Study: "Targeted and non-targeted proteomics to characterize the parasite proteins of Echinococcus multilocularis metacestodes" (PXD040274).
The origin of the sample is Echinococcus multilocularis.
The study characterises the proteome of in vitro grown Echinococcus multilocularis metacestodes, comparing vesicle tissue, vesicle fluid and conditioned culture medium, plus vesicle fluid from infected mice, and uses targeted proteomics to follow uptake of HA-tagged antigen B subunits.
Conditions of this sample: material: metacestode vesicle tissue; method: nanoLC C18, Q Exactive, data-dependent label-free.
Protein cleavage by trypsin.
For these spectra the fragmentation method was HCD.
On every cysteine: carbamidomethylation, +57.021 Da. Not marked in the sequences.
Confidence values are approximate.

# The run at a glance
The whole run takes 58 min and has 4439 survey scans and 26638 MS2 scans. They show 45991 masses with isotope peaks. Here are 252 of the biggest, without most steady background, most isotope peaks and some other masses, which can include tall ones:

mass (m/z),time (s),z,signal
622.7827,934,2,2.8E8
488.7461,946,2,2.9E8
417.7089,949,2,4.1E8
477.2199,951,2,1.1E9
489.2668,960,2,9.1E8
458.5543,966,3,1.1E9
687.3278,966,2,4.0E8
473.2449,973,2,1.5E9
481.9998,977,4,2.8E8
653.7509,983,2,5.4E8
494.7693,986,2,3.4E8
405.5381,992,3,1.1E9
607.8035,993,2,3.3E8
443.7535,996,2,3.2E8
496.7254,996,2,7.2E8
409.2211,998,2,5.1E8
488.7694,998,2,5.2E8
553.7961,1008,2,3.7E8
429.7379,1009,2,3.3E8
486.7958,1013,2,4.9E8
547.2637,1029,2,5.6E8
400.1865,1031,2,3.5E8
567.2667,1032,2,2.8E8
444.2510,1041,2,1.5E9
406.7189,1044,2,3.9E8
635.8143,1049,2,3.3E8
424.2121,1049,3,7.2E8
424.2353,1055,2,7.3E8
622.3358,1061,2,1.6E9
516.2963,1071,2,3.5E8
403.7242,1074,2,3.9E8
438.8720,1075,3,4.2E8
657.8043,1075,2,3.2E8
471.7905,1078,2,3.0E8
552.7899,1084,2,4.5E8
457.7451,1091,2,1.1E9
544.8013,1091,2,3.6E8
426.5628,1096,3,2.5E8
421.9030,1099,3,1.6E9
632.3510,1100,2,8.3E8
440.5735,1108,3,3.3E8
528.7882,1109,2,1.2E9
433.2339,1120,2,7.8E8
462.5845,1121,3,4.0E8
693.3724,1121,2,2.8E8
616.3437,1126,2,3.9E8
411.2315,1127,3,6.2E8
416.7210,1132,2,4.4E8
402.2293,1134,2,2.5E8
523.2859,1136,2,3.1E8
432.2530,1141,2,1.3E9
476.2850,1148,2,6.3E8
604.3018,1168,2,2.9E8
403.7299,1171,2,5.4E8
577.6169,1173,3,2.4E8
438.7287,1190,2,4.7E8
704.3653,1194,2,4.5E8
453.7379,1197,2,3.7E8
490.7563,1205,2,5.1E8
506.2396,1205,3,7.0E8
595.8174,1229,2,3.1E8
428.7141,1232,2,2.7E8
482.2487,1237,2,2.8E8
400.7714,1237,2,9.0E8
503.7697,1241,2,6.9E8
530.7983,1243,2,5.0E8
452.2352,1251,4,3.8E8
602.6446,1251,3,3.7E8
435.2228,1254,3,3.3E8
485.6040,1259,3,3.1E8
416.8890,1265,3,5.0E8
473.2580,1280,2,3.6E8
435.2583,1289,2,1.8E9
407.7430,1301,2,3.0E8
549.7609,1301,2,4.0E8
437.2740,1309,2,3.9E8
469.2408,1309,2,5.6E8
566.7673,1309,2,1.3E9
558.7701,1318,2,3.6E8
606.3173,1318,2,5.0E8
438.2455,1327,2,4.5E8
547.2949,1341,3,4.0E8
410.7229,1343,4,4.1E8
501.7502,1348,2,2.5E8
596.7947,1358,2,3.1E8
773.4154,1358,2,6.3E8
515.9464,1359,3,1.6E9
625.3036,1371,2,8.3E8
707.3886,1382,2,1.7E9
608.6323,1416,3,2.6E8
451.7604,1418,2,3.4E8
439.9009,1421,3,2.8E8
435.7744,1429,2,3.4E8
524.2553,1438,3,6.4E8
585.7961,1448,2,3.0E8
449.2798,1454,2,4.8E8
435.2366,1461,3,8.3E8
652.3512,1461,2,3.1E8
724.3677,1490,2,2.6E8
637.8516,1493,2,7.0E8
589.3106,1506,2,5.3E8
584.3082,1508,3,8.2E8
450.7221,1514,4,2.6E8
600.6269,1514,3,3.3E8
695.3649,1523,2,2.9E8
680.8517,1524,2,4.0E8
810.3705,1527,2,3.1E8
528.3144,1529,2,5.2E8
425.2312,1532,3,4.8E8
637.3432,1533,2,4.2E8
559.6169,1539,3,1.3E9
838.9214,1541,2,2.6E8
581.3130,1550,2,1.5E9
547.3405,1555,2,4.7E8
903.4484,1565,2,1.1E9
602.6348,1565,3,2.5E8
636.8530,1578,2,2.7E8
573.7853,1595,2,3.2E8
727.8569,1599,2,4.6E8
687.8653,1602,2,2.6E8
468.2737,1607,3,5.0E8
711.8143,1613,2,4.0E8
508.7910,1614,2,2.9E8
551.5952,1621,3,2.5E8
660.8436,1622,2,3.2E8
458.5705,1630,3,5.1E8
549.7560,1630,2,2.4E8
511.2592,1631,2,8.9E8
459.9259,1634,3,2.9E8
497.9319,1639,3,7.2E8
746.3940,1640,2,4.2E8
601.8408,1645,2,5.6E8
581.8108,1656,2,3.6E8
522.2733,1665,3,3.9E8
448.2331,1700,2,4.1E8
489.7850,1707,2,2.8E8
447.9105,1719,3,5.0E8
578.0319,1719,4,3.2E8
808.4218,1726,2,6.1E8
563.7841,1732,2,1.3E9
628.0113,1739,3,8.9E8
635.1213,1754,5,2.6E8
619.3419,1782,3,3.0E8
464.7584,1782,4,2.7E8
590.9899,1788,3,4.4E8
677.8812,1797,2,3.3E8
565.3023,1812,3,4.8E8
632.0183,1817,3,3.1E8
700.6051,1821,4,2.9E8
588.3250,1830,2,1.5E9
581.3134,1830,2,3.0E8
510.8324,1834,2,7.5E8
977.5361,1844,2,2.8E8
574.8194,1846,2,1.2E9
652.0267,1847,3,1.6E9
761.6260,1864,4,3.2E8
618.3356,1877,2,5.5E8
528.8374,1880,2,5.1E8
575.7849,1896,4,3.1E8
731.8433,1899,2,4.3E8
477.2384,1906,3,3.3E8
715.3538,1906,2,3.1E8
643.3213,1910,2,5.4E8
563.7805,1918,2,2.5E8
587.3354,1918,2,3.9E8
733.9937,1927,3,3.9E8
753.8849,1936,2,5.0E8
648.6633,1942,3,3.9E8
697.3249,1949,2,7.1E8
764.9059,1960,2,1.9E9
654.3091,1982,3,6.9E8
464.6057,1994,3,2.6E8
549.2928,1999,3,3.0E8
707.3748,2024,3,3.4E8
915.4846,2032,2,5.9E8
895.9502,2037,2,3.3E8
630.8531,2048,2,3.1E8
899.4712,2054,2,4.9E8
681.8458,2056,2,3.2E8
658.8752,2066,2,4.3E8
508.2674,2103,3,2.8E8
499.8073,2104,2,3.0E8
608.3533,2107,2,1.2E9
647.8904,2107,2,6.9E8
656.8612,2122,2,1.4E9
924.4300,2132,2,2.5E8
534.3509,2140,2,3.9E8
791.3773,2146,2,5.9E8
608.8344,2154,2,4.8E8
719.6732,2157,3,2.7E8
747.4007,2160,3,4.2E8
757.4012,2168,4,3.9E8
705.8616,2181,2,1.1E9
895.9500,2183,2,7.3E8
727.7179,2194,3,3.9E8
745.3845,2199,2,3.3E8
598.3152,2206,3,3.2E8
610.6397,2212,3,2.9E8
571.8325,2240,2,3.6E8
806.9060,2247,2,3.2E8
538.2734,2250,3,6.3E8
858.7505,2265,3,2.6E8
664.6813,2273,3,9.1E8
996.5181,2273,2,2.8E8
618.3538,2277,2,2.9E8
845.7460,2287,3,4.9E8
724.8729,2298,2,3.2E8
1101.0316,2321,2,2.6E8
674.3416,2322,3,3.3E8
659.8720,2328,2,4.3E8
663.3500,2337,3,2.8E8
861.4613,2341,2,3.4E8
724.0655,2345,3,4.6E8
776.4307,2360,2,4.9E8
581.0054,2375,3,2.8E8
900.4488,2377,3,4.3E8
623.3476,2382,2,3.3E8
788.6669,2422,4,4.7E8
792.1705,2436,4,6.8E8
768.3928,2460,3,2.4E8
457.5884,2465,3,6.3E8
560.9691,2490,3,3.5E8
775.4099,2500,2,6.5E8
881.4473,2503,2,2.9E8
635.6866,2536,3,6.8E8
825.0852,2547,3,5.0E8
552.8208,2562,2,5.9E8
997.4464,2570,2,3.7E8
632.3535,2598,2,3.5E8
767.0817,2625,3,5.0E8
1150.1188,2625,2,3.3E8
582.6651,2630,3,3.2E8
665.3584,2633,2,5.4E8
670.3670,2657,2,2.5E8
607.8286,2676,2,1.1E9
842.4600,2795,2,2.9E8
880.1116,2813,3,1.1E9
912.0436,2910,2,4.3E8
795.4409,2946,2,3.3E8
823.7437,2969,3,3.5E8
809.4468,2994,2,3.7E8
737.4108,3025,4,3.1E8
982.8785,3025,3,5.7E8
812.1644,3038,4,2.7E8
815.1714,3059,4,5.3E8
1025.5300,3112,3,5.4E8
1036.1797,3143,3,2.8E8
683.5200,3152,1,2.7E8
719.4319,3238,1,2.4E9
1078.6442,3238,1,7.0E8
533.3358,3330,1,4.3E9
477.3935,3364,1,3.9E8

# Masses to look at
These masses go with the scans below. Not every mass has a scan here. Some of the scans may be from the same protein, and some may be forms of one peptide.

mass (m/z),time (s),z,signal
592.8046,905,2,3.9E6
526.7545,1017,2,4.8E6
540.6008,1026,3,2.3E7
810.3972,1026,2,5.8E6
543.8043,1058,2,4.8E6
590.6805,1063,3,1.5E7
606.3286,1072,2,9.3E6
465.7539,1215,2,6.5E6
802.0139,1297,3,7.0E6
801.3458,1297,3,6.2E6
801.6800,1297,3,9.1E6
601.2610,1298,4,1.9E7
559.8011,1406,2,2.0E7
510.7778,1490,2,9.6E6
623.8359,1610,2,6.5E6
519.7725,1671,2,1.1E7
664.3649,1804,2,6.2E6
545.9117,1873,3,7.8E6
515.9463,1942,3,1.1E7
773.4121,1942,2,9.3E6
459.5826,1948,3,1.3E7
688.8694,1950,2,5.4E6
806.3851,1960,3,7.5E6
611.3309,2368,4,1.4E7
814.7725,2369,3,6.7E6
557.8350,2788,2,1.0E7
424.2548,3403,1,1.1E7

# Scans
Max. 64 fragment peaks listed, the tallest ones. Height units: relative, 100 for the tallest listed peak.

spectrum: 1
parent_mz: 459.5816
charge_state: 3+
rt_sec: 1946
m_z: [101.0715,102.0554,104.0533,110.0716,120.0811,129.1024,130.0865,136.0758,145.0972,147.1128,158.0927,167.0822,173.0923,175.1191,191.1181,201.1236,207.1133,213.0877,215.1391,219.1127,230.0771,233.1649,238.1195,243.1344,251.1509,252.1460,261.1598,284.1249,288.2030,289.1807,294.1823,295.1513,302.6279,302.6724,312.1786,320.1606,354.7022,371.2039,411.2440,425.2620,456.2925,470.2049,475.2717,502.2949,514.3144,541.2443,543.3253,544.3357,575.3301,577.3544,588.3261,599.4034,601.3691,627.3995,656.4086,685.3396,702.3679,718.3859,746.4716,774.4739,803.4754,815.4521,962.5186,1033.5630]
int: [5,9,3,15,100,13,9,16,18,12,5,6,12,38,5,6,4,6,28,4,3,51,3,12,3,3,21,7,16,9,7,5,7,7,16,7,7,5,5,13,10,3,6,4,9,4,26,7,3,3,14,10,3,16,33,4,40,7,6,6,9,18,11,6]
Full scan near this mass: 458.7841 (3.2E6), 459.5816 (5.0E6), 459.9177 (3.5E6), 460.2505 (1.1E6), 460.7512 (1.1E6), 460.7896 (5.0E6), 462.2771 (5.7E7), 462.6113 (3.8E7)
Leading candidate: IETAFINYIHR
P(correct): 99%
From: Serine/threonine-protein phosphatase PGAM5, mitochondrial (A0A068Y3Q2)
Annotation: 175.1191 y1+; 312.1786 y2+; 425.2620 y3+; 588.3261 y4+; 702.3679 y5+; 815.4521 y6+; 962.5186 y7+; 1033.5630 y8+; 243.1344 b2+; 158.0927 y1-NH3+; 295.1513 y2-NH3+; 685.3396 y5-NH3+; 215.1391 a2+; 145.0972 int. TA-CO; 173.0923 int. TA; 191.1181 int. AF-CO; 219.1127 int. AF; 251.1509 int. IH; 320.1606 int. TAF; 102.0554 imm E; 110.0716 imm H; 120.0811 imm F; 136.0758 imm Y
Probable second peptide in the scan: LFISPLAR (2+, m/z 458.78): 261.1598 b2+; 456.2925 y4+; 543.3253 y5+; 656.4086 y6+; 803.4754 y7+

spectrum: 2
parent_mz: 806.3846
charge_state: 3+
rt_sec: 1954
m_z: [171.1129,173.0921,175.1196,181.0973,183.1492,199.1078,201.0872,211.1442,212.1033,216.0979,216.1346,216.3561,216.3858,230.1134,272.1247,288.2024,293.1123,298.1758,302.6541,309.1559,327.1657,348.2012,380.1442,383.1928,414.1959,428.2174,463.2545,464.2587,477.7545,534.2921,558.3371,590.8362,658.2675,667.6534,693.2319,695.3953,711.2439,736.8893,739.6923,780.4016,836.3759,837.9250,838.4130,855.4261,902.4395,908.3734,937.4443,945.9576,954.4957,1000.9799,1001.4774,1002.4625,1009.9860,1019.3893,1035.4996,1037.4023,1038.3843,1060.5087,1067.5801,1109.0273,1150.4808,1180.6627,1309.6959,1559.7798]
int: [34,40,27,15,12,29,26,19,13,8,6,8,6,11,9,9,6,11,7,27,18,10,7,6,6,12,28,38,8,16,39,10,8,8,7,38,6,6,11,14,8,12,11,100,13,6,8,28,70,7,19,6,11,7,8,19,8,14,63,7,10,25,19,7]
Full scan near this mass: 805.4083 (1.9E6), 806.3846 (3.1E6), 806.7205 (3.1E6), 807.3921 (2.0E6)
Leading candidate: AEPTQSEDSYEILVCHGNVIR
P(correct): 99%
From: Serine/threonine-protein phosphatase PGAM5, mitochondrial (A0A068Y3Q2)
Annotation: 175.1196 y1+; 288.2024 y2+; 558.3371 y5+; 695.3953 y6+; 348.2012 y6++; 855.4261 y7+; 428.2174 y7++; 954.4957 y8+; 477.7545 y8++; 1067.5801 y9+; 534.2921 y9++; 1180.6627 y10+; 590.8362 y10++; 1309.6959 y11+; 736.8893 y12++; 780.4016 y13++; 837.9250 y14++; 902.4395 y15++; 945.9576 y16++; 1009.9860 y17++; 1060.5087 y18++; 1109.0273 y19++; 739.6923 y19+++; 201.0872 b2+; 937.4443 y16-NH3++; 1000.9799 y17-H2O++; 1001.4774 y17-NH3++; 173.0921 a2+; 171.1129 int. PT-CO; 181.0973 int. PT-H2O; 199.1078 int. PT; 212.1033 int. TQ-H2O; 216.0979 int. QS; 230.1134 int. TQ; 293.1123 int. YE; 309.1559 int. PTQ-H2O; 327.1657 int. PTQ; 380.1442 int. SYE; 414.1959 int. PTQS; 658.2675 int. PTQSED

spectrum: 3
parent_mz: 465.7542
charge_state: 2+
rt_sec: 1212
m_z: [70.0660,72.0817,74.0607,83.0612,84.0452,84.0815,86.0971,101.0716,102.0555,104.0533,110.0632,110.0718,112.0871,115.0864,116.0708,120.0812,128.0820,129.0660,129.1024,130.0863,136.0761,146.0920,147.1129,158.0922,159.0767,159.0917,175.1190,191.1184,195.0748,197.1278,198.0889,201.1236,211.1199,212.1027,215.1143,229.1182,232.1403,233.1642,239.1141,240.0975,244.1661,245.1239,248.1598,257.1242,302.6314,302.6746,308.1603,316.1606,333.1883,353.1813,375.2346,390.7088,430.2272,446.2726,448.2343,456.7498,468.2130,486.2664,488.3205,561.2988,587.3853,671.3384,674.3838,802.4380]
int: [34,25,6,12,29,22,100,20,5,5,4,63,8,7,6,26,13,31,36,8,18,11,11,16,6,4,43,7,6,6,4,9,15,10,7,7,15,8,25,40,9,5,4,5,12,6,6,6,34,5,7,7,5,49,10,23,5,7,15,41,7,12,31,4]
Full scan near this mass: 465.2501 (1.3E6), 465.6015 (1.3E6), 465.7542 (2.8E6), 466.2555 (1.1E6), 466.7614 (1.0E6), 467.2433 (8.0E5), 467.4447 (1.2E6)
Leading candidate: QQLDLTGR
P(correct): 99%
From: Serine/threonine-protein phosphatase PGAM5, mitochondrial (A0A068Y3Q2)
Annotation: 175.1190 y1+; 232.1403 y2+; 333.1883 y3+; 446.2726 y4+; 561.2988 y5+; 674.3838 y6+; 802.4380 y7+; 257.1242 b2+; 158.0922 y1-NH3+; 215.1143 y2-NH3+; 316.1606 y3-NH3+; 239.1141 b2-H2O+; 240.0975 b2-NH3+; 353.1813 b3-NH3+; 468.2130 b4-NH3+; 101.0716 a1+; 456.7498 precursor-H2O++; 159.0767 int. TG; 201.1236 int. LD-CO; 229.1182 int. LD; 74.0607 imm T; 84.0452 imm Q-NH3; 86.0971 imm L/I; 112.0871 imm R-NH3

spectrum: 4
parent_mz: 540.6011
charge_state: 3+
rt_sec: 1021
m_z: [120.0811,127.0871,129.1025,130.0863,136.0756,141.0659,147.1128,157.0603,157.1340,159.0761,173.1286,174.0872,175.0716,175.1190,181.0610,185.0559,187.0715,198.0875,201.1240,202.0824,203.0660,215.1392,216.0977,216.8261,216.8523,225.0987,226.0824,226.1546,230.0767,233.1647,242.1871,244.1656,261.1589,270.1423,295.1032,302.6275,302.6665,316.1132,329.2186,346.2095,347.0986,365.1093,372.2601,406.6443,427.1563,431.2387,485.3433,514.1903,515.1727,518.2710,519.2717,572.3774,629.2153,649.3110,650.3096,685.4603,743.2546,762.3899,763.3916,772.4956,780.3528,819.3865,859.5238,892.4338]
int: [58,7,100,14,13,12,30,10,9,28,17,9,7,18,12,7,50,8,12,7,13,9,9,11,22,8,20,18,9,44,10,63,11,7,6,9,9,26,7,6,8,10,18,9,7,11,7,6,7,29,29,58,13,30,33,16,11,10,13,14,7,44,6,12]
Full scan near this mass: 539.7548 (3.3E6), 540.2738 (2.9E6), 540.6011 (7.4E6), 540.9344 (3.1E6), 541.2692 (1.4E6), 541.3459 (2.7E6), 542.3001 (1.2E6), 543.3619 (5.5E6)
Leading candidate: QNSDSDNSSISLKPK
P(correct): 99%
From: Serine/threonine-protein phosphatase PGAM5, mitochondrial (A0A068Y3Q2)
Annotation: 147.1128 y1+; 244.1656 y2+; 372.2601 y3+; 485.3433 y4+; 572.3774 y5+; 685.4603 y6+; 772.4956 y7+; 859.5238 y8+; 129.1025 y1-H2O+; 130.0863 y1-NH3+; 226.1546 y2-H2O+; 225.0987 b2-H2O+; 226.0824 b2-NH3+; 427.1563 b4-H2O+; 514.1903 b5-H2O+; 515.1727 b5-NH3+; 629.2153 b6-H2O+; 743.2546 b7-H2O+; 329.2186 int. SLK

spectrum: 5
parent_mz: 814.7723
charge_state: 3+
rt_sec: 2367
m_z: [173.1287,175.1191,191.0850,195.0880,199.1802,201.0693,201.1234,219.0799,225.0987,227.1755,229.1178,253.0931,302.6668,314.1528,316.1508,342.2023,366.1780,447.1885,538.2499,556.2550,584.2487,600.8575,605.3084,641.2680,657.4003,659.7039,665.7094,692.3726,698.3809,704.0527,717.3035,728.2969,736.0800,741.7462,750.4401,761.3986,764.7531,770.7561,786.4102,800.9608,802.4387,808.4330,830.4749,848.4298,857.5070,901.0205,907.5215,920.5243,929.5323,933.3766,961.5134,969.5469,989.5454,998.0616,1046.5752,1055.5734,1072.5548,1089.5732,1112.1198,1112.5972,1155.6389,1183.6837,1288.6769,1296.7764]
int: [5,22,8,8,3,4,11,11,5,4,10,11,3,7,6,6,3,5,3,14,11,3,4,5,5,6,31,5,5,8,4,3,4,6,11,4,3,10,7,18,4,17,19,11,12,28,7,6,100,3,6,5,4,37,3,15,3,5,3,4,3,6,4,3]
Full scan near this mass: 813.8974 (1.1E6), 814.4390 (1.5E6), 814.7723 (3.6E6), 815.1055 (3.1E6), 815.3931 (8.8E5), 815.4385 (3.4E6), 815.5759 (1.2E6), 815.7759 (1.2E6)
Leading candidate: MSLDHGSLTWLTIRPTGTVSLR at M+1
P(correct): 99%
From: Serine/threonine-protein phosphatase PGAM5, mitochondrial (A0A068Y3Q2)
Annotation: 175.1191 y1+; 830.4749 y8+; 600.8575 y11++; 657.4003 y12++; 750.4401 y13++; 800.9608 y14++; 857.5070 y15++; 901.0205 y16++; 929.5323 y17++; 998.0616 y18++; 1055.5734 y19++; 704.0527 y19+++; 1112.1198 y20++; 741.7462 y20+++; 1155.6389 y21++; 770.7561 y21+++; 219.0799 b2+; 447.1885 b4+; 584.2487 b5+; 641.2680 b6+; 728.2969 b7+; 969.5469 y9-NH3+; 1183.6837 y11-NH3+; 1296.7764 y12-NH3+; 920.5243 y17-H2O++; 989.5454 y18-NH3++; 1046.5752 y19-H2O++; 201.0693 b2-H2O+; 314.1528 b3-H2O+; 191.0850 a2+; 556.2550 a5+; 808.4330 precursor-H2O+++; 173.1287 int. SL-CO; 195.0880 int. HG; 201.1234 int. SL; 225.0987 int. DH-CO; 229.1178 int. LD; 253.0931 int. DH; 316.1508 int. SLD; 366.1780 int. LDH

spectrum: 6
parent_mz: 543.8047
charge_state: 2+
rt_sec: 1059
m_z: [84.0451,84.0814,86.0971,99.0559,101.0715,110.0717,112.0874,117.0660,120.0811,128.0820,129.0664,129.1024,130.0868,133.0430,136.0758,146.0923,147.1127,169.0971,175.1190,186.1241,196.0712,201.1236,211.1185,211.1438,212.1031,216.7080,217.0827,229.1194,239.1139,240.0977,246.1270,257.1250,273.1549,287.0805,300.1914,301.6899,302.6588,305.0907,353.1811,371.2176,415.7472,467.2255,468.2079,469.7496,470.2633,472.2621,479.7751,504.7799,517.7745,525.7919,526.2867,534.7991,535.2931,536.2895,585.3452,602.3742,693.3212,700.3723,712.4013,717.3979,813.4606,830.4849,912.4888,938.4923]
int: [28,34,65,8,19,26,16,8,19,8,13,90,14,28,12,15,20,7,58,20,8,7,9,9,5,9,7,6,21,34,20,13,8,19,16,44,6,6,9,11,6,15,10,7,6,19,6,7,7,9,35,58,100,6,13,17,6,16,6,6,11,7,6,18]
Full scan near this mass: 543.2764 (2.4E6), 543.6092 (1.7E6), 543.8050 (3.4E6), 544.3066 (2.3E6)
Compared with scan 3, this peptide measures about 156.10 Da heavier. Shared peaks include scan 3's b2+ and y1+. Moved by the same mass: that scan's y4+ to 602.3742 (y5+ here), y5+ to 717.3979 (y6+ here), y6+ to 830.4849 (y7+ here).
Leading candidate: QQLDLTGRR
P(correct): 99%
From: Serine/threonine-protein phosphatase PGAM5, mitochondrial (A0A068Y3Q2)
Annotation: 175.1190 y1+; 602.3742 y5+; 301.6899 y5++; 717.3979 y6+; 830.4849 y7+; 415.7472 y7++; 479.7751 y8++; 257.1250 b2+; 912.4888 b8+; 371.2176 y3-NH3+; 472.2621 y4-NH3+; 585.3452 y5-NH3+; 700.3723 y6-NH3+; 813.4606 y7-NH3+; 239.1139 b2-H2O+; 240.0977 b2-NH3+; 353.1811 b3-NH3+; 467.2255 b4-H2O+; 468.2079 b4-NH3+; 101.0715 a1+; 534.7991 precursor-H2O++; 535.2931 precursor-NH3++; 201.1236 int. LD-CO; 229.1194 int. LD; 470.2633 int. QLDL; 84.0451 imm Q-NH3; 86.0971 imm L/I; 112.0874 imm R-NH3

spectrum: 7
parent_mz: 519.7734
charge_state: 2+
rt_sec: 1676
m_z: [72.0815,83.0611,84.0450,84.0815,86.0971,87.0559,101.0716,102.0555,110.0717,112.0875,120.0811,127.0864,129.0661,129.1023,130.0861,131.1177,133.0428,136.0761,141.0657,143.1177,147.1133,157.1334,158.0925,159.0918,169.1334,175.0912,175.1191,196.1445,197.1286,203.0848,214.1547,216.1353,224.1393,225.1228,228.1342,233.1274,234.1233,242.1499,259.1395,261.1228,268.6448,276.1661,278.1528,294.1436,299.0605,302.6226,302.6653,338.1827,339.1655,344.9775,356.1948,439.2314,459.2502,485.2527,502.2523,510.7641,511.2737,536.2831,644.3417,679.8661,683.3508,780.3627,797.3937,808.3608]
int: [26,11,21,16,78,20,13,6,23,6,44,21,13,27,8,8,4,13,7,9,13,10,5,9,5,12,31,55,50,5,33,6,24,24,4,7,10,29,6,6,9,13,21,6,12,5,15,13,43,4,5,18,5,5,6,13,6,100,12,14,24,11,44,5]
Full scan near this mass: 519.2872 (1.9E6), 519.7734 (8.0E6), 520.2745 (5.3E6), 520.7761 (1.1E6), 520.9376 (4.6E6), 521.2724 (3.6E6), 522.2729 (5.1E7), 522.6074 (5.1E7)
Leading candidate: QLNFPYTR
P(correct): 99%
From: Serine/threonine-protein phosphatase PGAM5, mitochondrial (A0A068Y3Q2)
Annotation: 175.1191 y1+; 276.1661 y2+; 439.2314 y3+; 536.2831 y4+; 268.6448 y4++; 683.3508 y5+; 797.3937 y6+; 242.1499 b2+; 356.1948 b3+; 158.0925 y1-NH3+; 259.1395 y2-NH3+; 780.3627 y6-NH3+; 224.1393 b2-H2O+; 225.1228 b2-NH3+; 338.1827 b3-H2O+; 339.1655 b3-NH3+; 485.2527 b4-H2O+; 101.0716 a1+; 214.1547 a2+; 510.7641 precursor-H2O++; 228.1342 int. LN; 233.1274 int. PY-CO; 261.1228 int. PY; 84.0450 imm Q-NH3; 86.0971 imm L/I; 87.0559 imm N; 112.0875 imm R-NH3; 120.0811 imm F; 136.0761 imm Y

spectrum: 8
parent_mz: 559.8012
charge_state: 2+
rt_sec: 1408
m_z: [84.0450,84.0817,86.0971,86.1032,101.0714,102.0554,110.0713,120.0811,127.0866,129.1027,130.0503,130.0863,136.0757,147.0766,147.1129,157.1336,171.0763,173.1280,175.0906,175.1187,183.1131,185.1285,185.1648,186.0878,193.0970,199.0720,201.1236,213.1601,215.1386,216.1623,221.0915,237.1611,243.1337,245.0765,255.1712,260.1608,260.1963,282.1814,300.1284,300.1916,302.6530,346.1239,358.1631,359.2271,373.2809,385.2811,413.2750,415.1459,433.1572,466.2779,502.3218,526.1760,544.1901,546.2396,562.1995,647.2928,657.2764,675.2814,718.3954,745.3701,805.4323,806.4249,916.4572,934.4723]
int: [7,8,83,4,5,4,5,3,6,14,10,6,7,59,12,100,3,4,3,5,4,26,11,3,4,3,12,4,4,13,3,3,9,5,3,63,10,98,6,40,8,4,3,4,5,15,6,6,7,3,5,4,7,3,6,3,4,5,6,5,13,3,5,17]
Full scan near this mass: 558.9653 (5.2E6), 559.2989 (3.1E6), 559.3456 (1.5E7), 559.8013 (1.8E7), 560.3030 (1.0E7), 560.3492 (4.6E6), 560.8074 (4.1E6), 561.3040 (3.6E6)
Leading candidate: AIESTDEIIK
P(correct): 99%
From: Serine/threonine-protein phosphatase PGAM5, mitochondrial (A0A068Y3Q2)
Annotation: 147.1129 y1+; 260.1963 y2+; 373.2809 y3+; 502.3218 y4+; 718.3954 y6+; 805.4323 y7+; 934.4723 y8+; 185.1285 b2+; 129.1027 y1-H2O+; 130.0863 y1-NH3+; 916.4572 y8-H2O+; 157.1336 a2+; 346.1239 int. TDE; 358.1631 int. DEI; 433.1572 int. ESTD; 84.0450 imm E-H2O; 84.0817 imm K-NH3; 86.0971 imm L/I; 102.0554 imm E

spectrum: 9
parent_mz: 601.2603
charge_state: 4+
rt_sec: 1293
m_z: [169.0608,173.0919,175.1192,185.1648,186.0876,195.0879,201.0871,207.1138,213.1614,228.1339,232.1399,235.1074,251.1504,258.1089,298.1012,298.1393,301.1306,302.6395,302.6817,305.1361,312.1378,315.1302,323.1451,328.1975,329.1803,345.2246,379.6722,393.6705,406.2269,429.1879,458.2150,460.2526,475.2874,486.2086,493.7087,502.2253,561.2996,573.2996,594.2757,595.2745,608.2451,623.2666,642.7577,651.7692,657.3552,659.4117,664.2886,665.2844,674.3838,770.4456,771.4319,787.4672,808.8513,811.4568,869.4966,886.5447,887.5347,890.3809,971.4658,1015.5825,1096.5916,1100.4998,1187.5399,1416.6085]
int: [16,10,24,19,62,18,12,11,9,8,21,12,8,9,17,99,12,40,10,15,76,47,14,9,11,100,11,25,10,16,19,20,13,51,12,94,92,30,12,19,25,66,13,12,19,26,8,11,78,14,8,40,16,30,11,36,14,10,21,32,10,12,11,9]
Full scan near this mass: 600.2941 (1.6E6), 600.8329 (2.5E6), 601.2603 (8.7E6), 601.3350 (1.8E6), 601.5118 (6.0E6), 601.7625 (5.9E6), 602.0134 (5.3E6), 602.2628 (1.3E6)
Leading candidate: HGQYHYAENDSECHLTDLGR
P(correct): 99%
From: Serine/threonine-protein phosphatase PGAM5, mitochondrial (A0A068Y3Q2)
Annotation: 175.1192 y1+; 232.1399 y2+; 345.2246 y3+; 460.2526 y4+; 561.2996 y5+; 674.3838 y6+; 406.2269 y7++; 971.4658 y8+; 1100.4998 y9+; 1187.5399 y10+; 594.2757 y10++; 1416.6085 y12+; 808.8513 y14++; 890.3809 y15++; 195.0879 b2+; 323.1451 b3+; 486.2086 b4+; 623.2666 b5+; 312.1378 b5++; 393.6705 b6++; 429.1879 b7++; 493.7087 b8++; 608.2451 b10++; 651.7692 b11++; 328.1975 y3-NH3+; 657.3552 y6-NH3+; 329.1803 y6-NH3++; 305.1361 b3-H2O+; 642.7577 b11-H2O++; 458.2150 a4+; 595.2745 a5+; 173.0919 int. AE-CO; 201.0871 int. AE; 207.1138 int. YA-CO; 235.1074 int. YA; 251.1504 int. HL; 301.1306 int. YH
Probable second peptide in the scan: NAEVQAIQTVK (2+, m/z 600.83): 186.0876 b2+; 315.1302 b3+; 475.2874 y4+; 659.4117 y6+; 787.4672 y7+; 1015.5825 y9+

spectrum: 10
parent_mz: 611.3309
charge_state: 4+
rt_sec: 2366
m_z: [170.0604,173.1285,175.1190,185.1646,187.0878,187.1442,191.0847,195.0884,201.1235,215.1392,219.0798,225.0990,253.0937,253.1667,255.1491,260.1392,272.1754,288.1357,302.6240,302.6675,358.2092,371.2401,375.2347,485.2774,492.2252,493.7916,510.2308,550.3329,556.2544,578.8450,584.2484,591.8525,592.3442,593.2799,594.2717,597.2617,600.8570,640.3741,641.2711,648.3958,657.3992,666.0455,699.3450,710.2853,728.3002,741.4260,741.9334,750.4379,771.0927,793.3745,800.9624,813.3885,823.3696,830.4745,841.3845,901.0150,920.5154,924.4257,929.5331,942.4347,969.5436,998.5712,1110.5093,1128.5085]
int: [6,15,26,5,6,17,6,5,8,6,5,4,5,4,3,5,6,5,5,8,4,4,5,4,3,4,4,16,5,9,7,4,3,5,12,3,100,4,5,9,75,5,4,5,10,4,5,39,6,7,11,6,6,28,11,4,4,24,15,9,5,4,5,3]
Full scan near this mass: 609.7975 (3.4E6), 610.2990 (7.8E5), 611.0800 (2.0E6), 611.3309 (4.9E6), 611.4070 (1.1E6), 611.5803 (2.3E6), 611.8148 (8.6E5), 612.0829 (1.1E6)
Leading candidate: MSLDHGSLTWLTIRPTGTVSLR at M+1
P(correct): 99%
From: Serine/threonine-protein phosphatase PGAM5, mitochondrial (A0A068Y3Q2)
Annotation: 175.1190 y1+; 375.2347 y3+; 830.4745 y8+; 493.7916 y9++; 550.3329 y10++; 600.8570 y11++; 657.3992 y12++; 750.4379 y13++; 800.9624 y14++; 901.0150 y16++; 929.5331 y17++; 219.0798 b2+; 584.2484 b5+; 641.2711 b6+; 728.3002 b7+; 841.3845 b8+; 942.4347 b9+; 1128.5085 b10+; 358.2092 y3-NH3+; 969.5436 y9-NH3+; 485.2774 y9-NH3++; 591.8525 y11-H2O++; 592.3442 y11-NH3++; 648.3958 y12-H2O++; 741.4260 y13-H2O++; 823.3696 b8-H2O+; 924.4257 b9-H2O+; 1110.5093 b10-H2O+; 191.0847 a2+; 556.2544 a5+; 813.3885 a8+; 173.1285 int. SL-CO; 187.1442 int. LT-CO; 195.0884 int. HG; 201.1235 int. SL; 215.1392 int. LT; 225.0990 int. DH-CO; 253.0937 int. DH; 260.1392 int. TW-CO; 288.1357 int. TW; 371.2401 int. TIR; 741.9334 y13-H2O++ M+1

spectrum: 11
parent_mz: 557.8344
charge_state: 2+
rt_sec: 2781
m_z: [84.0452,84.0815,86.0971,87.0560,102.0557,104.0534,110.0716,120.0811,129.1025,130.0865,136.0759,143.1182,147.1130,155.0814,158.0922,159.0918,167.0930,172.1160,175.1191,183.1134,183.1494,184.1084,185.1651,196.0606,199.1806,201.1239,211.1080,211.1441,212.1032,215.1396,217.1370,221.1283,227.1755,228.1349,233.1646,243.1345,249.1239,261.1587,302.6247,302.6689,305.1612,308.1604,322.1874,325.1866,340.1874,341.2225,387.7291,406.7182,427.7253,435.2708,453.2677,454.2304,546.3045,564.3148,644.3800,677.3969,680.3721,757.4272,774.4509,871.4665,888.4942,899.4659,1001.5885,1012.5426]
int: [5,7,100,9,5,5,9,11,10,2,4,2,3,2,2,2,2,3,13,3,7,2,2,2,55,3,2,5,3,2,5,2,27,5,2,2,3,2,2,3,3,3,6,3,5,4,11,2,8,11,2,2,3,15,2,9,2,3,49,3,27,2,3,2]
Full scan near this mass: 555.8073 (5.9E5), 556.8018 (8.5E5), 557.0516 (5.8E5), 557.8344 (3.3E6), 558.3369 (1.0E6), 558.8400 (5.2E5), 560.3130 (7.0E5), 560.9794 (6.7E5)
Leading candidate: LLNPLELFR
P(correct): 99%
From: Major facilitator superfamily domain containing protein (EmuJ_000201300, A0A087W0J5)
Annotation: 175.1191 y1+; 322.1874 y2+; 435.2708 y3+; 564.3148 y4+; 677.3969 y5+; 774.4509 y6+; 387.7291 y6++; 888.4942 y7+; 227.1755 b2+; 341.2225 b3+; 158.0922 y1-NH3+; 305.1612 y2-NH3+; 546.3045 y4-H2O+; 757.4272 y6-NH3+; 871.4665 y7-NH3+; 199.1806 a2+; 183.1494 int. PL-CO; 184.1084 int. NP-CO; 211.1441 int. PL; 212.1032 int. NP; 215.1396 int. LE-CO; 228.1349 int. LN; 233.1646 int. LF-CO; 243.1345 int. LE; 261.1587 int. LF; 325.1866 int. LNP; 340.1874 int. PLE; 453.2677 int. PLEL; 454.2304 int. NPLE; 84.0452 imm E-H2O; 86.0971 imm L/I; 87.0560 imm N; 102.0557 imm E; 120.0811 imm F

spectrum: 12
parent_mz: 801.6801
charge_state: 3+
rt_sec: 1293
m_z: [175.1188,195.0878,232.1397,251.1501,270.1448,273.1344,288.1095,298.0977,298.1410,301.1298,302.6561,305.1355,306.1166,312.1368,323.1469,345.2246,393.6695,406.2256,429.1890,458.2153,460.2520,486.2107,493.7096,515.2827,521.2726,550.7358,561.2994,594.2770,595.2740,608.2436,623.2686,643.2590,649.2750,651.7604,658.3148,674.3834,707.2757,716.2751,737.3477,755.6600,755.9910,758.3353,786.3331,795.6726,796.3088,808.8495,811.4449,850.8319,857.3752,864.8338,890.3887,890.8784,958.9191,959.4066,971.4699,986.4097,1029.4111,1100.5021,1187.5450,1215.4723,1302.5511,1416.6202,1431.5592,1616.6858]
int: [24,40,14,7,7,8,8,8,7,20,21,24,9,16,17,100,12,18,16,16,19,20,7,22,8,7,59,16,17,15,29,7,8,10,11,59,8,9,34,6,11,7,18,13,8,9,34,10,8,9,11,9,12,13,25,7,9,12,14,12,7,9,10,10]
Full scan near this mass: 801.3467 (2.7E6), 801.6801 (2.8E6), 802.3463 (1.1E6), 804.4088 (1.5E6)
Leading candidate: HGQYHYAENDSECHLTDLGR at M+1
P(correct): 99%
From: Serine/threonine-protein phosphatase PGAM5, mitochondrial (A0A068Y3Q2)
Annotation: 175.1188 y1+; 232.1397 y2+; 345.2246 y3+; 460.2520 y4+; 561.2994 y5+; 674.3834 y6+; 811.4449 y7+; 406.2256 y7++; 971.4699 y8+; 1100.5021 y9+; 1187.5450 y10+; 594.2770 y10++; 1416.6202 y12+; 1616.6858 y14+; 808.8495 y14++; 890.3887 y15++; 958.9191 y16++; 755.6600 y19+++; 195.0878 b2+; 323.1469 b3+; 486.2107 b4+; 623.2686 b5+; 312.1368 b5++; 786.3331 b6+; 393.6695 b6++; 857.3752 b7+; 429.1890 b7++; 986.4097 b8+; 493.7096 b8++; 550.7358 b9++; 1215.4723 b10+; 608.2436 b10++; 651.7604 b11++; 1431.5592 b12+; 716.2751 b12++; 864.8338 b14++; 1029.4111 b17++; 305.1355 b3-H2O+; 306.1166 b3-NH3+; 707.2757 b12-H2O++; 458.2153 a4+; 595.2740 a5+; 758.3353 a6+; 795.6726 precursor-NH3+++; 251.1501 int. HL; 273.1344 int. YH-CO; 298.0977 int. CH; 301.1298 int. YH; 755.9910 y19+++ M+1

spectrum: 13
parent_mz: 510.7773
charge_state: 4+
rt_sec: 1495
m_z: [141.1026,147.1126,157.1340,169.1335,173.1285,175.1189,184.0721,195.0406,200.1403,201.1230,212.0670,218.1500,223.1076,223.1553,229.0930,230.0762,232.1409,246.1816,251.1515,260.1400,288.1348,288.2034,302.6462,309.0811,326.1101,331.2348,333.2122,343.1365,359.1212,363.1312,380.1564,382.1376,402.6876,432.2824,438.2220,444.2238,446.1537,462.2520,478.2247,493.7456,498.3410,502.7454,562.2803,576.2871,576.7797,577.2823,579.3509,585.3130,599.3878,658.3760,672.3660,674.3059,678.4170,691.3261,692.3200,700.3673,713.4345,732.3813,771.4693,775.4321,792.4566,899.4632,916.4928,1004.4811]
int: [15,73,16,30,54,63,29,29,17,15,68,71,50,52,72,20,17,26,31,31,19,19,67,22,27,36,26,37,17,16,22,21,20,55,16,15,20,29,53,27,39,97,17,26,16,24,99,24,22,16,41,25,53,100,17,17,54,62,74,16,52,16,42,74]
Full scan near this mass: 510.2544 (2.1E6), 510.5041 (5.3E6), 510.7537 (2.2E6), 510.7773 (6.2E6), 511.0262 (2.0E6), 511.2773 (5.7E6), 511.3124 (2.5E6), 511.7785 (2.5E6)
Leading candidate: unknown

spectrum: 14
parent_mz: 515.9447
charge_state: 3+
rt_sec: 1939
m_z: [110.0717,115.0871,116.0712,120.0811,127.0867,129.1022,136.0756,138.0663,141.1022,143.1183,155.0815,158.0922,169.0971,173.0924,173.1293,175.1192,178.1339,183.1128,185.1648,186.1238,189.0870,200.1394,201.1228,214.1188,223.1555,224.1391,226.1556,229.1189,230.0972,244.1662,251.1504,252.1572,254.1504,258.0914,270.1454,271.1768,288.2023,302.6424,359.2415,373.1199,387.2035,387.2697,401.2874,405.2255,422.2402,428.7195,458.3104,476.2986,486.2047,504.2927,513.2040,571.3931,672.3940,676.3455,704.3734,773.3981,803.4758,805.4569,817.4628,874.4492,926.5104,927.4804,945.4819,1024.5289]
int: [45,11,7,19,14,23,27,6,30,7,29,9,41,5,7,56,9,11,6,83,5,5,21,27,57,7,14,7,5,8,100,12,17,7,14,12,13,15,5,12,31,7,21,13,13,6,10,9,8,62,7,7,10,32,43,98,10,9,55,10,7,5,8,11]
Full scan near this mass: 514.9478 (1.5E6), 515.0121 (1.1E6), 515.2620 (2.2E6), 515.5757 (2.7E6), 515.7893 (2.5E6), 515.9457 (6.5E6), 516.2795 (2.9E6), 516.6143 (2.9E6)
Leading candidate: HLPGVPATPCDLIR
P(correct): 99%
From: Serine/threonine-protein phosphatase PGAM5, mitochondrial (A0A068Y3Q2)
Annotation: 175.1192 y1+; 288.2023 y2+; 401.2874 y3+; 676.3455 y5+; 773.3981 y6+; 387.2035 y6++; 874.4492 y7+; 945.4819 y8+; 251.1504 b2+; 405.2255 b4+; 504.2927 b5+; 158.0922 y1-NH3+; 271.1768 y2-NH3+; 428.7195 y7-H2O++; 927.4804 y8-H2O+; 1024.5289 y9-H2O+; 223.1555 a2+; 476.2986 a5+; 127.0867 int. PG-CO; 141.1022 int. PA-CO; 155.0815 int. PG; 169.0971 int. PA; 173.0924 int. AT; 201.1228 int. DL-CO; 229.1189 int. DL; 230.0972 int. PC-CO; 254.1504 int. PGV; 258.0914 int. PC; 270.1454 int. PAT; 373.1199 int. PCD; 422.2402 int. PGVPA; 486.2047 int. PCDL; 110.0717 imm H

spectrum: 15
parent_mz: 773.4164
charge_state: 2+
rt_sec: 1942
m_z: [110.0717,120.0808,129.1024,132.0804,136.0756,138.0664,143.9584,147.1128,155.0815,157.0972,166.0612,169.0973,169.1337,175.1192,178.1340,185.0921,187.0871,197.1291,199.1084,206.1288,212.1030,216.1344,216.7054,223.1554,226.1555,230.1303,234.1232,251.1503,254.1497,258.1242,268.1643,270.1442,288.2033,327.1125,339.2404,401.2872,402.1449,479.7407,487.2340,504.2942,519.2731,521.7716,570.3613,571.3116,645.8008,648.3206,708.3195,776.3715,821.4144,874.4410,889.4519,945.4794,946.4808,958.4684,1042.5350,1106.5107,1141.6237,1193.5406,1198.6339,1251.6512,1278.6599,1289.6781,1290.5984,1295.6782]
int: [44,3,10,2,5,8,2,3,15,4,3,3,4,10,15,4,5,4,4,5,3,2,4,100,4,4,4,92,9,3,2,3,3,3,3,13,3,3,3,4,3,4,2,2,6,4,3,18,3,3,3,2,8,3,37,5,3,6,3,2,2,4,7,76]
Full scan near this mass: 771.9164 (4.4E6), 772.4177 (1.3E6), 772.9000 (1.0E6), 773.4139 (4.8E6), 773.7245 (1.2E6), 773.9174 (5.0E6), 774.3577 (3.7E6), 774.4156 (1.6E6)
The same neutral mass as scan 14, at another charge and at about the same time. The peaks in common include that scan's b2+, b5+, y1+, y2+, y3+, y7+ and y8+.
Leading candidate: HLPGVPATPCDLIR
P(correct): 99%
From: Serine/threonine-protein phosphatase PGAM5, mitochondrial (A0A068Y3Q2)
Annotation: 175.1192 y1+; 288.2033 y2+; 401.2872 y3+; 874.4410 y7+; 945.4794 y8+; 1042.5350 y9+; 521.7716 y9++; 571.3116 y10++; 1198.6339 y11+; 1295.6782 y12+; 251.1503 b2+; 504.2942 b5+; 1278.6599 y12-NH3+; 223.1554 a2+; 129.1024 int. GV-CO; 155.0815 int. PG; 157.0972 int. GV; 169.0973 int. PA; 169.1337 int. VP-CO; 197.1291 int. VP; 199.1084 int. TP; 254.1497 int. PGV; 268.1643 int. LPG; 270.1442 int. PAT; 110.0717 imm H
Probable second peptide in the scan: AWPSCGIGAEICAR (2+, m/z 774.36): 258.1242 b2+; 519.2731 y4+; 776.3715 y7+; 889.4519 y8+; 946.4808 y9+; 1106.5107 y10+; 1193.5406 y11+; 1290.5984 y12+

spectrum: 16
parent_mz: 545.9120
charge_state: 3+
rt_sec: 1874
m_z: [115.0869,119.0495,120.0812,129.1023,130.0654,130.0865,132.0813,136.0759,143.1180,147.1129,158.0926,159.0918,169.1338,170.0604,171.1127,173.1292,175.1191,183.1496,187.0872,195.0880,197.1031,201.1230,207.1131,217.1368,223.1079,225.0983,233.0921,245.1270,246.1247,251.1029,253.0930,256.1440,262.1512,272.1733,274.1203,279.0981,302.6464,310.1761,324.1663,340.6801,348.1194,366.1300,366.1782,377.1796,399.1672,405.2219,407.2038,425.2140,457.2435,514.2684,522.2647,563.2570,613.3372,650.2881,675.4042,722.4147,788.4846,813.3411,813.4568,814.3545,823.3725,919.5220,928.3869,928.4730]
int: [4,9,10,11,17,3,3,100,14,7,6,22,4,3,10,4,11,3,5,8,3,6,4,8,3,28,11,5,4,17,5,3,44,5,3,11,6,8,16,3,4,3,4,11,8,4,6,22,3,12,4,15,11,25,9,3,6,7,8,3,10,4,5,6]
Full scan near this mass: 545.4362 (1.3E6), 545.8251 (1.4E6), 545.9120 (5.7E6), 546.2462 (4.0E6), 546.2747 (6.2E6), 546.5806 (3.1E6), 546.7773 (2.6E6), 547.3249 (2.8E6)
Leading candidate: SHVTPWDYSWDSR
P(correct): 99%
From: Serine/threonine-protein phosphatase PGAM5, mitochondrial (A0A068Y3Q2)
Annotation: 175.1191 y1+; 262.1512 y2+; 377.1796 y3+; 563.2570 y4+; 650.2881 y5+; 928.3869 y7+; 225.0983 b2+; 324.1663 b3+; 425.2140 b4+; 522.2647 b5+; 823.3725 b7+; 158.0926 y1-NH3+; 245.1270 y2-NH3+; 407.2038 b4-H2O+; 197.1031 a2+; 173.1292 int. VT-CO; 201.1230 int. VT; 223.1079 int. YS-CO; 233.0921 int. YS-H2O; 246.1247 int. SW-CO; 251.1029 int. YS; 274.1203 int. SW; 399.1672 int. PWD; 136.0759 imm Y; 159.0918 imm W
Probable second peptide in the scan: YDSLVGFYK (2+, m/z 546.27): 147.1129 y1+; 279.0981 b2+; 310.1761 y2+; 366.1300 b3+; 457.2435 y3+; 514.2684 y4+; 613.3372 y5+; 928.4730 y8+

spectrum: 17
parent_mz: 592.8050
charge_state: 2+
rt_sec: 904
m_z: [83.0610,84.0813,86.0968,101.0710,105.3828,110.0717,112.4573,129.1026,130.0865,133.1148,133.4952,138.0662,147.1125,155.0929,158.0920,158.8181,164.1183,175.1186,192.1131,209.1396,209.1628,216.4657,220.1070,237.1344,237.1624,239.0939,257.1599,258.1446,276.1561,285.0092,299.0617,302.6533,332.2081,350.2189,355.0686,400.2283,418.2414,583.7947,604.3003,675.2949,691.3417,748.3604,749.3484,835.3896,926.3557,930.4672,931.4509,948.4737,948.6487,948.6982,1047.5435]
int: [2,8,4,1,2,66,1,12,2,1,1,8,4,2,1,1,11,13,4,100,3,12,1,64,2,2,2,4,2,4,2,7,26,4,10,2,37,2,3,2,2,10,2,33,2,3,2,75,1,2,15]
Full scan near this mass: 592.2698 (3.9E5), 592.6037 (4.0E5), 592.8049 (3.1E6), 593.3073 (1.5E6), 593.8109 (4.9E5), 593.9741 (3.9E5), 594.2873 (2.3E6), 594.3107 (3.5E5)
Leading candidate: HVLSGSADGSVR
P(correct): 99%
From: Smu 1 suppressor of mec 8 and unc 52 (EmuJ_001080800, A0A068YEW1)
Annotation: 175.1186 y1+; 418.2414 y4+; 604.3003 y6+; 302.6533 y6++; 691.3417 y7+; 748.3604 y8+; 835.3896 y9+; 948.4737 y10+; 1047.5435 y11+; 237.1344 b2+; 350.2189 b3+; 158.0920 y1-NH3+; 257.1599 y2-NH3+; 400.2283 y4-H2O+; 930.4672 y10-H2O+; 931.4509 y10-NH3+; 332.2081 b3-H2O+; 209.1396 a2+; 583.7947 precursor-H2O++; 258.1446 int. LSG; 86.0968 imm L/I; 110.0717 imm H

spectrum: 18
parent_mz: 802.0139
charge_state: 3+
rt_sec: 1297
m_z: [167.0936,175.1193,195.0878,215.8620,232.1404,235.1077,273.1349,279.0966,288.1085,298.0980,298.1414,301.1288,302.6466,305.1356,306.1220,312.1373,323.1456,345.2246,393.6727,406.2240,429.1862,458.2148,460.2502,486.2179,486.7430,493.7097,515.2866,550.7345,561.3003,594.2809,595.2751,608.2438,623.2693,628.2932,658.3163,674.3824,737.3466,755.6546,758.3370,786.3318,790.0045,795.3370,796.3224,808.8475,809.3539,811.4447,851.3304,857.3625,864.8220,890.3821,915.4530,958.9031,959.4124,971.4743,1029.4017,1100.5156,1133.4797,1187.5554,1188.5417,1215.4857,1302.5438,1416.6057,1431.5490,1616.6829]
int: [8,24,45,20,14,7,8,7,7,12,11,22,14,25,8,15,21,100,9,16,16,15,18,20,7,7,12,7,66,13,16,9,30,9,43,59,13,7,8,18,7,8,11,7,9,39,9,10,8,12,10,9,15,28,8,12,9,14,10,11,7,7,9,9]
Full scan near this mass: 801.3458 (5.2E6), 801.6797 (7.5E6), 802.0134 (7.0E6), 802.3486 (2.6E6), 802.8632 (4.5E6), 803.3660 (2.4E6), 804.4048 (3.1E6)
Leading candidate: HGQYHYAENDSECHLTDLGR at M+2
P(correct): 99%
From: Serine/threonine-protein phosphatase PGAM5, mitochondrial (A0A068Y3Q2)
Annotation: 175.1193 y1+; 232.1404 y2+; 345.2246 y3+; 460.2502 y4+; 561.3003 y5+; 674.3824 y6+; 811.4447 y7+; 406.2240 y7++; 971.4743 y8+; 1100.5156 y9+; 1187.5554 y10+; 594.2809 y10++; 1416.6057 y12+; 1616.6829 y14+; 808.8475 y14++; 890.3821 y15++; 958.9031 y16++; 755.6546 y19+++; 195.0878 b2+; 323.1456 b3+; 486.2179 b4+; 623.2693 b5+; 312.1373 b5++; 786.3318 b6+; 393.6727 b6++; 857.3625 b7+; 429.1862 b7++; 493.7097 b8++; 550.7345 b9++; 1215.4857 b10+; 608.2438 b10++; 1431.5490 b12+; 864.8220 b14++; 1029.4017 b17++; 305.1356 b3-H2O+; 306.1220 b3-NH3+; 167.0936 a2+; 458.2148 a4+; 595.2751 a5+; 758.3370 a6+; 795.3370 precursor-H2O+++; 235.1077 int. YA; 273.1349 int. YH-CO; 298.0980 int. CH; 301.1288 int. YH; 809.3539 y14++ M+1; 959.4124 y16++ M+1

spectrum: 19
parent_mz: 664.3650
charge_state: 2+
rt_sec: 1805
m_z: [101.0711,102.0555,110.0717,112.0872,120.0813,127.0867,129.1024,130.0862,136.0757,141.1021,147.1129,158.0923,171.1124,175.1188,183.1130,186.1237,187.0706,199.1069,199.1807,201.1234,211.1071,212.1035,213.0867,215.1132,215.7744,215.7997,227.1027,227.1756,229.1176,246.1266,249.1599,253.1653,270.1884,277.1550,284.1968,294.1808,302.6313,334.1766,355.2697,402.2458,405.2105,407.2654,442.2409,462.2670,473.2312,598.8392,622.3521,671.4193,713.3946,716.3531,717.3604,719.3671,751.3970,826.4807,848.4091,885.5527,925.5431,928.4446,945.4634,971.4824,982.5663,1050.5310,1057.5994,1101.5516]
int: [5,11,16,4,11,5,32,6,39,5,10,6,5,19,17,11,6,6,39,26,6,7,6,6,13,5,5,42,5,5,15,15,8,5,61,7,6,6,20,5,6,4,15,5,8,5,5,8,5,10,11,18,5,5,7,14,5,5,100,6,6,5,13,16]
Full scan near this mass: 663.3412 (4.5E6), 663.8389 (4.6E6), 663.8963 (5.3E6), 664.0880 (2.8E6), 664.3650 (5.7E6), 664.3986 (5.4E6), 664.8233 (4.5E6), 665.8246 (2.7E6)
Leading candidate: ILGVPEGAELSSR
P(correct): 99%
From: Major facilitator superfamily domain containing protein (EmuJ_000201300, A0A087W0J5)
Annotation: 175.1188 y1+; 462.2670 y4+; 719.3671 y7+; 848.4091 y8+; 945.4634 y9+; 473.2312 y9++; 1101.5516 y11+; 227.1756 b2+; 284.1968 b3+; 158.0923 y1-NH3+; 928.4446 y9-NH3+; 199.1807 a2+; 171.1124 int. LG; 183.1130 int. LS-H2O; 187.0706 int. EG; 199.1069 int. PE-CO; 201.1234 int. LS; 227.1027 int. PE; 102.0555 imm E; 112.0872 imm R-NH3
Probable second peptide in the scan: IRGDTLGIVGLGR (2+, m/z 663.90): 402.2458 y4+; 442.2409 b4+; 671.4193 y7+; 713.3946 b7+; 826.4807 b8+; 885.5527 y9+; 925.5431 b9+; 982.5663 b10+; 1057.5994 y11+

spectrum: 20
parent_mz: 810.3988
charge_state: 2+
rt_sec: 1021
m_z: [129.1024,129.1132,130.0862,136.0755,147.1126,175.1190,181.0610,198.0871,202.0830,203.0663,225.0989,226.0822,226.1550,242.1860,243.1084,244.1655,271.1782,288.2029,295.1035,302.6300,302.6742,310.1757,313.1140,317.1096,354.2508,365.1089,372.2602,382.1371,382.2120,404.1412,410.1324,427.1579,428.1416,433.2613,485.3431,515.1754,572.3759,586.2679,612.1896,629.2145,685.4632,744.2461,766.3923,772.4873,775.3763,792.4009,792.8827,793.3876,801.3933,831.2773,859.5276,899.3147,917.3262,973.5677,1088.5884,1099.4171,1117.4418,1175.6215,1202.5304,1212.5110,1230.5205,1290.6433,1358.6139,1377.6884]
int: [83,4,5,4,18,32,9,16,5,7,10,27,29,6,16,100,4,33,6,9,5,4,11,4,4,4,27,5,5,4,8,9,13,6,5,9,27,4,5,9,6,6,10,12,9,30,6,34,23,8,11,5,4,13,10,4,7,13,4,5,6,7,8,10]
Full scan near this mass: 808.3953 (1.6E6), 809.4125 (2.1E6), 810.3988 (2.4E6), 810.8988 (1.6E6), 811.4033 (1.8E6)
Same neutral mass as scan 4, at another charge and at about the same time. Recurring here: that scan's y1+, y2+, y3+, y4+, y5+, y6+, y7+ and y8+.
Leading candidate: QNSDSDNSSISLKPK
P(correct): 99%
From: Serine/threonine-protein phosphatase PGAM5, mitochondrial (A0A068Y3Q2)
Annotation: 147.1126 y1+; 244.1655 y2+; 372.2602 y3+; 485.3431 y4+; 572.3759 y5+; 685.4632 y6+; 772.4873 y7+; 859.5276 y8+; 973.5677 y9+; 1088.5884 y10+; 1175.6215 y11+; 1290.6433 y12+; 1377.6884 y13+; 243.1084 b2+; 129.1024 y1-H2O+; 130.0862 y1-NH3+; 226.1550 y2-H2O+; 354.2508 y3-H2O+; 225.0989 b2-H2O+; 226.0822 b2-NH3+; 313.1140 b3-NH3+; 427.1579 b4-H2O+; 428.1416 b4-NH3+; 515.1754 b5-NH3+; 629.2145 b6-H2O+; 744.2461 b7-NH3+; 831.2773 b8-NH3+; 917.3262 b9-H2O+; 1117.4418 b11-H2O+; 1230.5205 b12-H2O+; 1358.6139 b13-H2O+; 801.3933 precursor-H2O++; 202.0830 int. NS; 203.0663 int. SD; 242.1860 int. LK; 317.1096 int. NSD; 404.1412 int. NSDS

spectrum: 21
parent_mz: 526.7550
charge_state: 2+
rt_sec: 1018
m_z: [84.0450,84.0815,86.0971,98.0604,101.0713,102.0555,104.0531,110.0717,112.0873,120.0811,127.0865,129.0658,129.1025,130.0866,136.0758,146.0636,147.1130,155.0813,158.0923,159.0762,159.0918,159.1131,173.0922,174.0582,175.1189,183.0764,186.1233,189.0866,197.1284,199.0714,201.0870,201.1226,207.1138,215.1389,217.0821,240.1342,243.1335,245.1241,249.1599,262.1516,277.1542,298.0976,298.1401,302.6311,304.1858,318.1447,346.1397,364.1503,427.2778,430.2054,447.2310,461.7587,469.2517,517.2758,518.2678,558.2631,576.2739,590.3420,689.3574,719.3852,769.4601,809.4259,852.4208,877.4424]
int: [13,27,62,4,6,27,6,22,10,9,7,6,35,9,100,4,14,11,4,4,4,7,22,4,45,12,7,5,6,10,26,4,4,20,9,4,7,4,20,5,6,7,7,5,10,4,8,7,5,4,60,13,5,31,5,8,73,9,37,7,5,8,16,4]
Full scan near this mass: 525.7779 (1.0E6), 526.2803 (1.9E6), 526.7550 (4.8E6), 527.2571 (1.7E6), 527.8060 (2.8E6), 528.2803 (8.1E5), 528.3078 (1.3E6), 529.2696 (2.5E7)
Leading candidate: EAYLEGQSR
P(correct): 99%
From: Smu 1 suppressor of mec 8 and unc 52 (EmuJ_001080800, A0A068YEW1)
Annotation: 175.1189 y1+; 262.1516 y2+; 447.2310 y4+; 576.2739 y5+; 689.3574 y6+; 852.4208 y7+; 201.0870 b2+; 364.1503 b3+; 158.0923 y1-NH3+; 245.1241 y2-NH3+; 430.2054 y4-NH3+; 558.2631 y5-H2O+; 183.0764 b2-H2O+; 346.1397 b3-H2O+; 102.0555 a1+; 173.0922 a2+; 215.1389 int. LE-CO; 243.1335 int. LE; 249.1599 int. YL-CO; 277.1542 int. YL; 84.0450 imm E-H2O; 86.0971 imm L/I; 101.0713 imm Q; 112.0873 imm R-NH3; 136.0758 imm Y

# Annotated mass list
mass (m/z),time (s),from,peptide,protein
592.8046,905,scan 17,HVLSGSADGSVR,Smu 1 suppressor of mec 8 and unc 52 (A0A068YEW1)
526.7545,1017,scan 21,EAYLEGQSR,Smu 1 suppressor of mec 8 and unc 52 (A0A068YEW1)
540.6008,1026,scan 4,QNSDSDNSSISLKPK,"Serine/threonine-protein phosphatase PGAM5, mitochondrial (A0A068Y3Q2)"
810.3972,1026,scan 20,QNSDSDNSSISLKPK,"Serine/threonine-protein phosphatase PGAM5, mitochondrial (A0A068Y3Q2)"
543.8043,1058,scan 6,QQLDLTGRR,"Serine/threonine-protein phosphatase PGAM5, mitochondrial (A0A068Y3Q2)"
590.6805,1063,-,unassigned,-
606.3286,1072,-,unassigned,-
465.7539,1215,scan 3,QQLDLTGR,"Serine/threonine-protein phosphatase PGAM5, mitochondrial (A0A068Y3Q2)"
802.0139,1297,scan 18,HGQYHYAENDSECHLTDLGR at M+2,"Serine/threonine-protein phosphatase PGAM5, mitochondrial (A0A068Y3Q2)"
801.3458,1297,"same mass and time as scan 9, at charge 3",HGQYHYAENDSECHLTDLGR,"Serine/threonine-protein phosphatase PGAM5, mitochondrial (A0A068Y3Q2)"
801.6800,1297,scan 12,HGQYHYAENDSECHLTDLGR at M+1,"Serine/threonine-protein phosphatase PGAM5, mitochondrial (A0A068Y3Q2)"
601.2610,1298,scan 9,HGQYHYAENDSECHLTDLGR,"Serine/threonine-protein phosphatase PGAM5, mitochondrial (A0A068Y3Q2)"
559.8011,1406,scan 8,AIESTDEIIK,"Serine/threonine-protein phosphatase PGAM5, mitochondrial (A0A068Y3Q2)"
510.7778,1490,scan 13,unassigned,-
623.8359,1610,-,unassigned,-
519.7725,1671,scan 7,QLNFPYTR,"Serine/threonine-protein phosphatase PGAM5, mitochondrial (A0A068Y3Q2)"
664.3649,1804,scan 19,ILGVPEGAELSSR,Major facilitator superfamily domain containing protein (A0A087W0J5)
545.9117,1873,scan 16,SHVTPWDYSWDSR,"Serine/threonine-protein phosphatase PGAM5, mitochondrial (A0A068Y3Q2)"
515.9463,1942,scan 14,HLPGVPATPCDLIR,"Serine/threonine-protein phosphatase PGAM5, mitochondrial (A0A068Y3Q2)"
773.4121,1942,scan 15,HLPGVPATPCDLIR,"Serine/threonine-protein phosphatase PGAM5, mitochondrial (A0A068Y3Q2)"
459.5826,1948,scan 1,IETAFINYIHR,"Serine/threonine-protein phosphatase PGAM5, mitochondrial (A0A068Y3Q2)"
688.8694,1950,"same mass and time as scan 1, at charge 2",IETAFINYIHR,"Serine/threonine-protein phosphatase PGAM5, mitochondrial (A0A068Y3Q2)"
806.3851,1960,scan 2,AEPTQSEDSYEILVCHGNVIR,"Serine/threonine-protein phosphatase PGAM5, mitochondrial (A0A068Y3Q2)"
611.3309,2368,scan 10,MSLDHGSLTWLTIRPTGTVSLR at M+1,"Serine/threonine-protein phosphatase PGAM5, mitochondrial (A0A068Y3Q2)"
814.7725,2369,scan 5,MSLDHGSLTWLTIRPTGTVSLR at M+1,"Serine/threonine-protein phosphatase PGAM5, mitochondrial (A0A068Y3Q2)"
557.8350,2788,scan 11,LLNPLELFR,Major facilitator superfamily domain containing protein (A0A087W0J5)
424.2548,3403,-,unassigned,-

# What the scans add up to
- Scans 1, 2, 3, 4, 5, 6, 7, 8, 9, 10, 12, 14, 15, 16, 18 and 20: 11 peptides of Serine/threonine-protein phosphatase PGAM5, mitochondrial (A0A068Y3Q2). These scans cover residues 52-79, 89-117, 120-127, 136-159, 188-219 and 236-257 of its 273 residues.
- Scans 11 and 19: 2 peptides of Major facilitator superfamily domain containing protein (EmuJ_000201300, A0A087W0J5). These scans cover residues 52-64 and 249-257 of its 460 residues.
- Scans 17 and 21: 2 peptides of Smu 1 suppressor of mec 8 and unc 52 (EmuJ_001080800, A0A068YEW1). These scans cover residues 109-117 and 342-353 of its 493 residues.